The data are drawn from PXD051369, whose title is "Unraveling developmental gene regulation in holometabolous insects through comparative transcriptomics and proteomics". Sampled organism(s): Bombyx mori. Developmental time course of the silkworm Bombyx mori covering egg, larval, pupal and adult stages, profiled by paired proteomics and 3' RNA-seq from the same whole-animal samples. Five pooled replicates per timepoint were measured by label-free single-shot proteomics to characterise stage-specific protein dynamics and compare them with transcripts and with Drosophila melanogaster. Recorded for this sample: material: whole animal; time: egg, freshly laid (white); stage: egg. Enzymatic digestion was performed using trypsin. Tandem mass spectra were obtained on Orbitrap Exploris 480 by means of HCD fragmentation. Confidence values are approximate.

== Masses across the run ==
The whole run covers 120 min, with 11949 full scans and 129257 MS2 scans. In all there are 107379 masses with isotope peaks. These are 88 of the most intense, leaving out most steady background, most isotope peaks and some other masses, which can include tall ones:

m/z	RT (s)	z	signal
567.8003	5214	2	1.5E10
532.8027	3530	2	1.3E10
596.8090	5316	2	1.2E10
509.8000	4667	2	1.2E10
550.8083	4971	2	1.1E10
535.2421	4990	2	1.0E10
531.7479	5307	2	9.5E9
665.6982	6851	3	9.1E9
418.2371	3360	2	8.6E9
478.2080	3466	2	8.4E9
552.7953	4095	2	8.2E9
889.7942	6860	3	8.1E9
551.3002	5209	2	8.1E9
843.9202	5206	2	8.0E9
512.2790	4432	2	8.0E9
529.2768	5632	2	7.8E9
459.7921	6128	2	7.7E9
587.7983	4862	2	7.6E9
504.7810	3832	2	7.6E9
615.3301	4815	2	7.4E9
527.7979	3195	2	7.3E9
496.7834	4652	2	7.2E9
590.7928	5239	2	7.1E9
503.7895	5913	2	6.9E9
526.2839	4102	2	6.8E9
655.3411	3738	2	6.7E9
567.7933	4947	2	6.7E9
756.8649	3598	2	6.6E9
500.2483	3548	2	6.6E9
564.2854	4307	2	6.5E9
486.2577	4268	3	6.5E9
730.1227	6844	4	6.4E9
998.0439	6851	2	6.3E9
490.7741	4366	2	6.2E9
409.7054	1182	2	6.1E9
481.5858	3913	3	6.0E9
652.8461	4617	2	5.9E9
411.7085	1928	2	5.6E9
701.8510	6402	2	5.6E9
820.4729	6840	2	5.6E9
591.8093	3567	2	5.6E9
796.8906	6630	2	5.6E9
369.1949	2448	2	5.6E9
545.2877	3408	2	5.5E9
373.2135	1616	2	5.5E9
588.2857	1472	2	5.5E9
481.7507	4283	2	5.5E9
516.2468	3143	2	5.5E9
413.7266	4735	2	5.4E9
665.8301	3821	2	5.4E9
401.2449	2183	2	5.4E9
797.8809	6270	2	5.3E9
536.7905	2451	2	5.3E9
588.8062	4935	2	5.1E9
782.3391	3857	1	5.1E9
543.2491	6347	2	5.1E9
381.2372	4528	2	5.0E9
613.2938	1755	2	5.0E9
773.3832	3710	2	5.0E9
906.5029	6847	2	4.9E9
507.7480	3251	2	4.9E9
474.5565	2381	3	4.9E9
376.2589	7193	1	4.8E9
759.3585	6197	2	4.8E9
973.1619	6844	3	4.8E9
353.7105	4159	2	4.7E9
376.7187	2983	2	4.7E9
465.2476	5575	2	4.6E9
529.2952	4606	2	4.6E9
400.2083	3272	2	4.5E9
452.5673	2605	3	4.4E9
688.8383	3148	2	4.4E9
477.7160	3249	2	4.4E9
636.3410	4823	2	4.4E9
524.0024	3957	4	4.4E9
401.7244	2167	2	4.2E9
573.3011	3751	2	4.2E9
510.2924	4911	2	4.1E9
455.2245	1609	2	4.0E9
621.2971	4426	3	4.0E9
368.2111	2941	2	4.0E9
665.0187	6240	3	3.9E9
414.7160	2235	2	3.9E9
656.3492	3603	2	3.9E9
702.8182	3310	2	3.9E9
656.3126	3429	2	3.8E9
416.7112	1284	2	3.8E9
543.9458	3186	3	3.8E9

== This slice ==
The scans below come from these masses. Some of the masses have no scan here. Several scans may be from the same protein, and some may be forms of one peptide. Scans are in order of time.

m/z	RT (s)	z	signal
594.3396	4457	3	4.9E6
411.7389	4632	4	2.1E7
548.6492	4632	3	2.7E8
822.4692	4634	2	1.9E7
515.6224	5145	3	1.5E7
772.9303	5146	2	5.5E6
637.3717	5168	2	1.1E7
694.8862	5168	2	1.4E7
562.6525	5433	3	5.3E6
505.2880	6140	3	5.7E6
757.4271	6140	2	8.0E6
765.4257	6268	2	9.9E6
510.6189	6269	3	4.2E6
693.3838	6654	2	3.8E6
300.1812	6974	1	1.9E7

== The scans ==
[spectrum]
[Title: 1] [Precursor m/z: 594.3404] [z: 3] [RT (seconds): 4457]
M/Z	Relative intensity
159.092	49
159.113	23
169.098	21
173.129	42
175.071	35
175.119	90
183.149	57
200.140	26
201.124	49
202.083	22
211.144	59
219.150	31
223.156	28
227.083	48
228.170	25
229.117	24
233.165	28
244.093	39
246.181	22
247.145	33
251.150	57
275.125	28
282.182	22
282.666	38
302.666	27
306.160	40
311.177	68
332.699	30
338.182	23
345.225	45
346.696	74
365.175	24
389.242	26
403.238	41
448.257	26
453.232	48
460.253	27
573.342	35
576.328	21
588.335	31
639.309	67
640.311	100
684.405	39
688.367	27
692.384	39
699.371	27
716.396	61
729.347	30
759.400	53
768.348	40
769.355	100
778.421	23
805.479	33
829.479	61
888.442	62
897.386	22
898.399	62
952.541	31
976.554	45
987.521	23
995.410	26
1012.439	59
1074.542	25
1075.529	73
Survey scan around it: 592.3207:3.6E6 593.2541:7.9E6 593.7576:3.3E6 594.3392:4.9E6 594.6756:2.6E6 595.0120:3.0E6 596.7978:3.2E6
Peak annotations: y2+ at 246.181, y5+ at 588.335, y6+ at 716.396, y7+ at 829.479, y8+ at 976.554, b5++ at 282.666, b6++ at 311.177, b7+ at 692.384, b7++ at 346.696, b8+ at 805.479, b8++ at 403.238, b9+ at 952.541, y2-H2O+ at 228.170, y6-NH3+ at 699.371, b6-NH3++ at 302.666, b7-NH3++ at 338.182
Top hit: KNIAHGALFLQDNLVK
Estimated probability: 0.99
Other possibilities: none
Protein: Apolipophorin protein (I, G1UIS8)

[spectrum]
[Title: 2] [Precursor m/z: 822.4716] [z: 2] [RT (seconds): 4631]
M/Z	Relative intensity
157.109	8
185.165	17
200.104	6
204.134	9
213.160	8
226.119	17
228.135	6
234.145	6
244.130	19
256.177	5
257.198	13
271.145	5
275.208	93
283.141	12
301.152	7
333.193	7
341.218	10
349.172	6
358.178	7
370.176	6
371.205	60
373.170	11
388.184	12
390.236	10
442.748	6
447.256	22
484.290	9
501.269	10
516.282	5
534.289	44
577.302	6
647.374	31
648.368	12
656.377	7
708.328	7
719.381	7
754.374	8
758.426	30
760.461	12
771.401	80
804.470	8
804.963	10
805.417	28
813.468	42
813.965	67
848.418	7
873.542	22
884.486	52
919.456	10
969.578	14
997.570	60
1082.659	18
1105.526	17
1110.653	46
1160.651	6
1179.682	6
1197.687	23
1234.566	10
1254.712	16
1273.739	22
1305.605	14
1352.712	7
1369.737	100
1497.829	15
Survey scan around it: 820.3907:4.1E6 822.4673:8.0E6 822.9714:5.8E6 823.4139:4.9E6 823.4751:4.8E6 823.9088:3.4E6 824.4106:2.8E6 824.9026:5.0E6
Peak annotations: y2+ at 275.208, y3+ at 390.236, y4+ at 447.256, y5+ at 534.289, y6+ at 647.374, y7+ at 760.461, y8+ at 873.542, y11+ at 1160.651, y12+ at 1273.739, b2+ at 256.177, b3+ at 371.205, b4+ at 484.290, b6+ at 656.377, b7+ at 771.401, b8+ at 884.486, b8++ at 442.748, b9+ at 997.570, b10+ at 1110.653, b11+ at 1197.687, b12+ at 1254.712, b13+ at 1369.737, b14+ at 1497.829, y2-H2O+ at 257.198, y5-H2O+ at 516.282, b7-NH3+ at 754.374, b11-H2O+ at 1179.682, b13-NH3+ at 1352.712, a9+ at 969.578, a10+ at 1082.659, p-H2O++ at 813.468, p-NH3++ at 813.965, internal DK at 244.130, internal GDK at 301.152, internal LSGD at 373.170, internal SGDK at 388.184
Top hit: RVDITADIILSGDKK
Estimated probability: 0.99
Other possibilities: none
Protein: Apolipophorin protein (I, G1UIS8)

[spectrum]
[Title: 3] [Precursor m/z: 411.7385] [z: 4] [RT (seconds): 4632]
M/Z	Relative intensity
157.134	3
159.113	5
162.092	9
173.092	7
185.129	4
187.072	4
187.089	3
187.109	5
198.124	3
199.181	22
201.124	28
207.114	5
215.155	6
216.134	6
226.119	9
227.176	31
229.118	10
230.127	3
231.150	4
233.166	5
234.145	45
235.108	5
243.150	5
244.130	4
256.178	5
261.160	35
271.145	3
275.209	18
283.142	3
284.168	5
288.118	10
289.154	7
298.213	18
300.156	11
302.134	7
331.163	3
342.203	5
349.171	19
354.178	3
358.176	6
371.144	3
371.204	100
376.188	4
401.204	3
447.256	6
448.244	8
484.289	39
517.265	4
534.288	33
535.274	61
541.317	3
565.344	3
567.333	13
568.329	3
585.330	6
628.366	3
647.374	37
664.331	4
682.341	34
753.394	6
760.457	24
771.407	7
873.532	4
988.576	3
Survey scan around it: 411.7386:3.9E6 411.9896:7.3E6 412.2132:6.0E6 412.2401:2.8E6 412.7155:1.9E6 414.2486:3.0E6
Same neutral mass as scan 2, in a different charge state and at about the same time. Shared peaks include scan 2's b4+, b7+, y2+, y4+, y5+, y6+, y7+ and y8+.
Peak annotations: y2+ at 275.209, y4+ at 447.256, y5+ at 534.288, y6+ at 647.374, y7+ at 760.457, y8+ at 873.532, y9+ at 988.576, b2+ at 256.178, b3+ at 371.204, b4+ at 484.289, b5+ at 585.330, b7+ at 771.407, y3-NH3++ at 187.109, y5-NH3+ at 517.265, y12-H2O++ at 628.366, b3-NH3+ at 354.178, b5-H2O+ at 567.333, b5-H2O++ at 284.168, b7-H2O+ at 753.394, internal TAD at 288.118, internal ADI at 300.156, internal DII at 342.203, internal DITA at 401.204
Top hit: RVDITADIILSGDKK
Estimated probability: 0.99
Other possibilities: none
Protein: Apolipophorin protein (I, G1UIS8)

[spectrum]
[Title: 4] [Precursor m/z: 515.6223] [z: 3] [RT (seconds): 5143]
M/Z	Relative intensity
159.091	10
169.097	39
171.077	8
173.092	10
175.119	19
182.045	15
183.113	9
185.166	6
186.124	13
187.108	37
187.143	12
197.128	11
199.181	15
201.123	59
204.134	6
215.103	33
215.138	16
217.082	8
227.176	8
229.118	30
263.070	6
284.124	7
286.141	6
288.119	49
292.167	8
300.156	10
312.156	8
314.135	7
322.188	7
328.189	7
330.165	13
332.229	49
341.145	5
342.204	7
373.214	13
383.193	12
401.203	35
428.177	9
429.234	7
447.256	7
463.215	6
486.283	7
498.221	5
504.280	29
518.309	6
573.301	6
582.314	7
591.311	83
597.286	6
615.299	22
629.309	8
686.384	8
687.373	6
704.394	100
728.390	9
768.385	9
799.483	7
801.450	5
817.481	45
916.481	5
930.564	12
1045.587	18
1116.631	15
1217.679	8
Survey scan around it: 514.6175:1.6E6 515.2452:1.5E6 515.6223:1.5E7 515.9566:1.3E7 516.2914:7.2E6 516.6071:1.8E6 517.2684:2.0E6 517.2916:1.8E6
Peak annotations: y1+ at 204.134, y2+ at 332.229, y3+ at 447.256, y4+ at 504.280, y5+ at 591.311, y6+ at 704.394, y7+ at 817.481, y8+ at 930.564, y9+ at 1045.587, y10+ at 1116.631, y11+ at 1217.679, b2+ at 215.103, b3+ at 328.189, b4+ at 429.234, b6+ at 615.299, b7+ at 728.390, y1-H2O+ at 186.124, y5-H2O+ at 573.301, y6-H2O+ at 686.384, y6-NH3+ at 687.373, b6-H2O+ at 597.286, a2+ at 187.108, internal TA at 173.092, internal LS-H2O at 183.113, internal IT-CO at 187.143, internal IT-H2O at 197.128, internal II-CO at 199.181, internal LS at 201.123, internal IT at 215.138, internal II at 227.176, internal DI at 229.118, internal TAD at 288.119, internal ADI at 300.156, internal DIT-H2O at 312.156, internal DIT at 330.165, internal DII at 342.204, internal DITA at 401.203
Top hit: VDITADIILSGDKK[Carbamidomethyl]
Estimated probability: 0.65
Other possibilities: VDITADIILSGDK[Carbamidomethyl]K (prob. 0.10)
These differ only in where the modification sits.
Protein: Apolipophorin protein (I, G1UIS8), if the peptide is right

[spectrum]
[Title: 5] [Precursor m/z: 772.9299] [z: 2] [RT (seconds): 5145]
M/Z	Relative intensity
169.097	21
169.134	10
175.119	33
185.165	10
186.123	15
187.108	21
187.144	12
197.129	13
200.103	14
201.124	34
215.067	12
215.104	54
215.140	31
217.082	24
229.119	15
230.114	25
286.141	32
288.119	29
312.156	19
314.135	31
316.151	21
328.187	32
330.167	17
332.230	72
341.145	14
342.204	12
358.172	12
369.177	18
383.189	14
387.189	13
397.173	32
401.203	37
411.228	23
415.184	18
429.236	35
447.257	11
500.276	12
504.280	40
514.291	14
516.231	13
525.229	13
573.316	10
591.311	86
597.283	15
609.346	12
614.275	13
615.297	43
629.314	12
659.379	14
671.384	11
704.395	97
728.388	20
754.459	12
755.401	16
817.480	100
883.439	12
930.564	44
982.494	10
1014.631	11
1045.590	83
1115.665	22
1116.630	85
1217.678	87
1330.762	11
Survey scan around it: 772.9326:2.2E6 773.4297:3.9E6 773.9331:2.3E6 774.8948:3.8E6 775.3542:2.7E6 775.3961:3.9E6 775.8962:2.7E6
Peak annotations: y2+ at 332.230, y3+ at 447.257, y4+ at 504.280, y5+ at 591.311, y6+ at 704.395, y7+ at 817.480, y8+ at 930.564, y9+ at 1045.590, y10+ at 1116.630, y11+ at 1217.678, y11++ at 609.346, y12+ at 1330.762, b2+ at 215.104, b3+ at 328.187, b4+ at 429.236, b5+ at 500.276, b6+ at 615.297, b7+ at 728.388, y1-H2O+ at 186.123, y9-H2O++ at 514.291, b4-H2O+ at 411.228, a2+ at 187.108, internal IT-CO at 187.144, internal IT-H2O at 197.129, internal LS at 201.124, internal IT at 215.140, internal DI at 229.119, internal TAD at 288.119, internal DIT-H2O at 312.156, internal DIT at 330.167, internal DII at 342.204, internal DITA at 401.203
Top hit: VDITADIILSGDKK[Carbamidomethyl]
Estimated probability: 0.70
Other possibilities: none
Protein: Apolipophorin protein (I, G1UIS8), if the peptide is right

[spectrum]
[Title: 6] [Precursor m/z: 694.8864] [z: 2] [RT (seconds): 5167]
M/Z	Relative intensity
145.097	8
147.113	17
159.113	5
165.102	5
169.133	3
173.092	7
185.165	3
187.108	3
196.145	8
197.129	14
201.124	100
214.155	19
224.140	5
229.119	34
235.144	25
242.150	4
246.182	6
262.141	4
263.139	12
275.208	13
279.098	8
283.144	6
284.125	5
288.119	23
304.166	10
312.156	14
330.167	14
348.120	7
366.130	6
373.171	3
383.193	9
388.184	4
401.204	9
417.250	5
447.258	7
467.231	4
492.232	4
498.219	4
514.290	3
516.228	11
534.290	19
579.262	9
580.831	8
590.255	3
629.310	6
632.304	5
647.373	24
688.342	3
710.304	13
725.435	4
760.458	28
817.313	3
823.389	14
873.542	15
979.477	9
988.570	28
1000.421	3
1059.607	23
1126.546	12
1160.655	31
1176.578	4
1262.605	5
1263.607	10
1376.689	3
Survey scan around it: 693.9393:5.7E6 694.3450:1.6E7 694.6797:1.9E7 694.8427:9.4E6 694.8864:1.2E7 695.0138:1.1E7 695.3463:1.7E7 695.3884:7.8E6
Compared with scan 3, this peptide measures about 255.17 Da lighter. Shared peaks include that scan's y2+, y4+, y5+, y6+, y7+, y8+ and y9+. Moved by the same mass: that scan's b4+ to 229.119 (b2+ here), b5+ to 330.167 (b3+ here), b7+ to 516.228 (b5+ here).
Peak annotations: y1+ at 147.113, y2+ at 275.208, y4+ at 447.258, y5+ at 534.290, y6+ at 647.373, y7+ at 760.458, y8+ at 873.542, y9+ at 988.570, y10+ at 1059.607, y11+ at 1160.655, y11++ at 580.831, b2+ at 229.119, b3+ at 330.167, b4+ at 401.204, b5+ at 516.228, b6+ at 629.310, b3-H2O+ at 312.156, b4-H2O+ at 383.193, b5-H2O+ at 498.219, a2+ at 201.124, internal TA-CO at 145.097, internal TA at 173.092, internal TAD at 288.119, internal LSGD at 373.171, internal SGDK at 388.184
Top hit: DITADIILSGDKK
Estimated probability: 0.99
Other possibilities: none
Protein: Apolipophorin protein (I, G1UIS8)

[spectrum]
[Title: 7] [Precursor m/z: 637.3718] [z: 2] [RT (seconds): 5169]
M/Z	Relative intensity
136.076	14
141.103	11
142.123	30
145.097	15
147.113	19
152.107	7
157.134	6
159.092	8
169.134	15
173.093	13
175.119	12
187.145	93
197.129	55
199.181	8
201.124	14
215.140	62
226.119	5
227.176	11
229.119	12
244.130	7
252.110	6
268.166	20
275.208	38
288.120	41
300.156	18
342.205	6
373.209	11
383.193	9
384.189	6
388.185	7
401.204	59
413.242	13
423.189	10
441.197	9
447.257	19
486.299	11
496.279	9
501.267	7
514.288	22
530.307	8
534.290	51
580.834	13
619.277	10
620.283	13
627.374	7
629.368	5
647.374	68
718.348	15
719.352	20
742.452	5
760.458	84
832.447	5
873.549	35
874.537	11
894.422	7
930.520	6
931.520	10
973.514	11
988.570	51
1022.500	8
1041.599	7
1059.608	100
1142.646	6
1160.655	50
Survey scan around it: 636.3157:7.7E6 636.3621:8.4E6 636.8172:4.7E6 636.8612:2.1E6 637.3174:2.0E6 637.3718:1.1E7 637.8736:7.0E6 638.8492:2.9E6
Against scan 6, this peptide measures about 115.03 Da lighter. The two peak together, so the shorter may have broken off the longer in the ion source. Shared peaks include that scan's y5+, y6+, y7+, y8+, y9+, y10+, y11+ and y11++. Moved by the same mass: scan 6's b3+ to 215.140 (b2+ here), b5+ to 401.204 (b4+ here), b6+ to 514.288 (b5+ here).
Peak annotations: y1+ at 147.113, y2+ at 275.208, y4+ at 447.257, y5+ at 534.290, y6+ at 647.374, y7+ at 760.458, y8+ at 873.549, y9+ at 988.570, y10+ at 1059.608, y10++ at 530.307, y11+ at 1160.655, y11++ at 580.834, b2+ at 215.140, b4+ at 401.204, b5+ at 514.288, b6+ at 627.374, y3-NH3+ at 373.209, y6-H2O+ at 629.368, y7-H2O+ at 742.452, y10-H2O+ at 1041.599, y11-H2O+ at 1142.646, b2-H2O+ at 197.129, b3-H2O+ at 268.166, b4-H2O+ at 383.193, b5-H2O+ at 496.279, a2+ at 187.145, internal TA-CO at 145.097, internal TA at 173.093, internal II-CO at 199.181, internal LS at 201.124, internal II at 227.176, internal DI at 229.119, internal DK at 244.130, internal TAD at 288.120, internal ADI at 300.156, internal DII at 342.205, internal SGDK at 388.185, internal ADII at 413.242
Top hit: ITADIILSGDKK
Estimated probability: 0.99
Other possibilities: none
Protein: Apolipophorin protein (I, G1UIS8)

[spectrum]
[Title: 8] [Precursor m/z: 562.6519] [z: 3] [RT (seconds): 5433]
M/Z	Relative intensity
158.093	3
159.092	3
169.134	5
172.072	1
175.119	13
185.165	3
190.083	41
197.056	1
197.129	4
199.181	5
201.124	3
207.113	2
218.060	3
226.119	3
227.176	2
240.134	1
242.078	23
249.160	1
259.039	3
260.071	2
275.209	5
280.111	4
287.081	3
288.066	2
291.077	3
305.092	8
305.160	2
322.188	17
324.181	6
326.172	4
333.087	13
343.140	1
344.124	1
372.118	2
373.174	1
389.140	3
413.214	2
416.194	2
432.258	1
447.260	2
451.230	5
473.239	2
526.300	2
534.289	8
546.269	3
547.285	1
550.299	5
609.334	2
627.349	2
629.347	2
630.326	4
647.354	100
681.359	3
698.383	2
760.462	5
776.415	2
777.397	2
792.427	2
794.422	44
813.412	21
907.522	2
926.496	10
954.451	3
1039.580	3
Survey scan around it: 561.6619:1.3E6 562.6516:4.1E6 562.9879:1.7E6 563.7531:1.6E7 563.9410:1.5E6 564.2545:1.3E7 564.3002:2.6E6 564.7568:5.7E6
Compared with scan 2, the neutral mass is about 42.01 Da heavier. The peaks in common include scan 2's y2+, y4+, y5+ and y7+. Shifted by that mass: scan 2's b3+ to 413.214, b4+ to 526.300, b6+ to 698.383, b7+ to 813.412, b8+ to 926.496.
Peak annotations: y2+ at 275.209, y4+ at 447.260, y5+ at 534.289, y7+ at 760.462, b3+ at 413.214, b3++ at 207.113, b4+ at 526.300, b5+ at 627.349, b6+ at 698.383, b7+ at 813.412, b8+ at 926.496, b9+ at 1039.580, b5-H2O+ at 609.334, b6-NH3+ at 681.359
Top hit: [Acetyl]-RVDITADIILSGDKK
Estimated probability: 0.80
Other possibilities: none
Protein: Apolipophorin protein (I, G1UIS8), if the peptide is right

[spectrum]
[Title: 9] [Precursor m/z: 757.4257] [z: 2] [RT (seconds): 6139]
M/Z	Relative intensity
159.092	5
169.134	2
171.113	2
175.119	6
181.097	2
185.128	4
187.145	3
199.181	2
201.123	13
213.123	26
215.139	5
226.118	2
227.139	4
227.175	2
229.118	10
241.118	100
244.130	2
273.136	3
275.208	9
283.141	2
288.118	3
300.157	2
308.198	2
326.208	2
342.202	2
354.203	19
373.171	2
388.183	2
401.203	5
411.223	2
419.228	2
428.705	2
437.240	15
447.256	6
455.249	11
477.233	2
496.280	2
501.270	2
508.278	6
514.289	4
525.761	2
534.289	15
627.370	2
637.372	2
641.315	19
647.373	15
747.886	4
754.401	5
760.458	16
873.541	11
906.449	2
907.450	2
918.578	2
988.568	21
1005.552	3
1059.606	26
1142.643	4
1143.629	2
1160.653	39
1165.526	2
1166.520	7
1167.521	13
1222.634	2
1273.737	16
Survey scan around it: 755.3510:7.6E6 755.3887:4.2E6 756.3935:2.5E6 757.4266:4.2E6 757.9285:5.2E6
Against scan 6, this peptide measures about 125.08 Da heavier. Recurring here: scan 6's y4+, y5+, y6+, y7+, y8+, y9+, y10+ and y11+. Moved by the same mass: that scan's b2+ to 354.203 (b3+ here), b3+ to 455.249 (b4+ here), b5+ to 641.315 (b6+ here), b6+ to 754.401 (b7+ here).
Peak annotations: y2+ at 275.208, y4+ at 447.256, y5+ at 534.289, y6+ at 647.373, y7+ at 760.458, y8+ at 873.541, y9+ at 988.568, y10+ at 1059.606, y11+ at 1160.653, y12+ at 1273.737, y12++ at 637.372, b2+ at 241.118, b3+ at 354.203, b4+ at 455.249, b6+ at 641.315, b7+ at 754.401, y11-H2O+ at 1142.643, y11-NH3+ at 1143.629, b4-H2O+ at 437.240, b5-H2O+ at 508.278, a2+ at 213.123, a3+ at 326.208, internal IT-CO at 187.145, internal II-CO at 199.181, internal LS at 201.123, internal IT at 215.139, internal II at 227.175, internal DI at 229.118, internal DK at 244.130, internal TAD at 288.118, internal ADI at 300.157, internal DII at 342.202, internal LSGD at 373.171, internal SGDK at 388.183, internal DITA at 401.203
Top hit: [Delta:H(2)C(2)]-VDITADIILSGDKK
Estimated probability: 0.90
Other possibilities: none
Protein: Apolipophorin protein (I, G1UIS8)

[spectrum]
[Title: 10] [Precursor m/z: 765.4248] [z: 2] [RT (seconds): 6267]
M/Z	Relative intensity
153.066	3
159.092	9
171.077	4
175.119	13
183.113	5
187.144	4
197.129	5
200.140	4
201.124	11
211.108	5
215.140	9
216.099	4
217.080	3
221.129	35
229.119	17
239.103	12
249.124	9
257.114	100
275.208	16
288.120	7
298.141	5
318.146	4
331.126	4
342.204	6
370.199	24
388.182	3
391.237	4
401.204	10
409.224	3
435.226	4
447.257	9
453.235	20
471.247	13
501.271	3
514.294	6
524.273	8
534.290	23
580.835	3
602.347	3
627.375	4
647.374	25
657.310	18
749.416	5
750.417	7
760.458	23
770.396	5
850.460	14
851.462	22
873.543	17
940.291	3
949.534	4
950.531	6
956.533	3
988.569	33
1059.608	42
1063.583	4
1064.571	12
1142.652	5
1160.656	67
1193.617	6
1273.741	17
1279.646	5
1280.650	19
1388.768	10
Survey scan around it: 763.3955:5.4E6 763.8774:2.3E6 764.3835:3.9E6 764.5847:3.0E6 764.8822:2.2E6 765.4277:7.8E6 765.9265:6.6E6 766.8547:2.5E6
Compared with scan 9, the neutral mass is about 16.00 Da heavier. Shared peaks include that scan's y5+, y6+, y7+, y8+, y9+, y10+, y11+ and y12+. Moved by the same mass: scan 9's b2+ to 257.114, b3+ to 370.199, b4+ to 471.247, b6+ to 657.310, b7+ to 770.396.
Peak annotations: y2+ at 275.208, y4+ at 447.257, y5+ at 534.290, y6+ at 647.374, y7+ at 760.458, y8+ at 873.543, y9+ at 988.569, y10+ at 1059.608, y11+ at 1160.656, y11++ at 580.835, y12+ at 1273.741, y13+ at 1388.768, b2+ at 257.114, b3+ at 370.199, b4+ at 471.247, b6+ at 657.310, b7+ at 770.396, y11-H2O+ at 1142.652, b2-H2O+ at 239.103, b4-H2O+ at 453.235, b5-H2O+ at 524.273, a2+ at 229.119, a3+ at 342.204, internal LS-H2O at 183.113, internal IT-CO at 187.144, internal IT-H2O at 197.129, internal LS at 201.124, internal IT at 215.140, internal TAD at 288.120, internal SGDK at 388.182, internal DITA at 401.204
Top hit: [Acetyl]-VDITADIILSGDKK
Estimated probability: 0.90
Other possibilities: none
Protein: Apolipophorin protein (I, G1UIS8)

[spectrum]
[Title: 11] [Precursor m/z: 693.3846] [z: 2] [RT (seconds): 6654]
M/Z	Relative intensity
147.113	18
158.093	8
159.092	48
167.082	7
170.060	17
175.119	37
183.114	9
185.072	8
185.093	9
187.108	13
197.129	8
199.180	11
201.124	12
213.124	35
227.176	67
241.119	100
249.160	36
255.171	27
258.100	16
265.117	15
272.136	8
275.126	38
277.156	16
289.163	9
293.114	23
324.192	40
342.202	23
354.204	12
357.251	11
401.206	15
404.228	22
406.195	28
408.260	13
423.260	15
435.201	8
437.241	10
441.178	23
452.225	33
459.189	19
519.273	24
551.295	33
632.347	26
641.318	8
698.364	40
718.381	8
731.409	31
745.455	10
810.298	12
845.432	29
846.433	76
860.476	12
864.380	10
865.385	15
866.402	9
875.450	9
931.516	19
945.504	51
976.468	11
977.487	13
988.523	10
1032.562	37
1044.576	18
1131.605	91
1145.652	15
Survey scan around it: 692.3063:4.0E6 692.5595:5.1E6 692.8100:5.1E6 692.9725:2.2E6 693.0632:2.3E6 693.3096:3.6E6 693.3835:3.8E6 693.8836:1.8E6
Relative to scan 9, this peptide measures about 128.08 Da lighter. Shared peaks include that scan's b2+, b3+ and b6+. Shifted by that mass: scan 9's y8+ to 745.455 (y7+ here), y9+ to 860.476 (y8+ here), y10+ to 931.516 (y9+ here), y11+ to 1032.562 (y10+ here), y12+ to 1145.652 (y11+ here).
Peak annotations: y1+ at 147.113, y4+ at 406.195, y5+ at 519.273, y7+ at 745.455, y8+ at 860.476, y9+ at 931.516, y10+ at 1032.562, y11+ at 1145.652, b2+ at 241.119, b3+ at 354.204, b6+ at 641.318, b4-H2O+ at 437.241, a2+ at 213.124, internal DII at 342.202, internal DITA at 401.206
Top hit: [Delta:H(2)C(2)]-VDITADIILSGDK
Estimated probability: 0.85
Other possibilities: none
Protein: Apolipophorin protein (I, G1UIS8)

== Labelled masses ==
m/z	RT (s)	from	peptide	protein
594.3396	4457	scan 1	KNIAHGALFLQDNLVK	I
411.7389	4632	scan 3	RVDITADIILSGDKK	I
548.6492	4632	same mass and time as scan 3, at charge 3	RVDITADIILSGDKK	I
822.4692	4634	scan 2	RVDITADIILSGDKK	I
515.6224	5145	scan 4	VDITADIILSGDKK[Carbamidomethyl] (uncertain)	I, if the peptide is right
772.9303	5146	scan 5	VDITADIILSGDKK[Carbamidomethyl] (uncertain)	I, if the peptide is right
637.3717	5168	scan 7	ITADIILSGDKK	I
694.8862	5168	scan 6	DITADIILSGDKK	I
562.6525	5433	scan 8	[Acetyl]-RVDITADIILSGDKK (uncertain)	I, if the peptide is right
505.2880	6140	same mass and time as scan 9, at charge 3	[Delta:H(2)C(2)]-VDITADIILSGDKK	I
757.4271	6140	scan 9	[Delta:H(2)C(2)]-VDITADIILSGDKK	I
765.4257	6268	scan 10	[Acetyl]-VDITADIILSGDKK	I
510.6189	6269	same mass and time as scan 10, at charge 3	[Acetyl]-VDITADIILSGDKK	I
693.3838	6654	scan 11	[Delta:H(2)C(2)]-VDITADIILSGDK	I
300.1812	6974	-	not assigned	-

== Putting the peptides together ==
- Scans 1, 2, 3, 6, 7, 9, 10 and 11: 6 peptides of Apolipophorin protein (I, G1UIS8). These scans cover residues 2346-2375 of its 3317 residues. Scans 4, 5 and 8 may belong here too.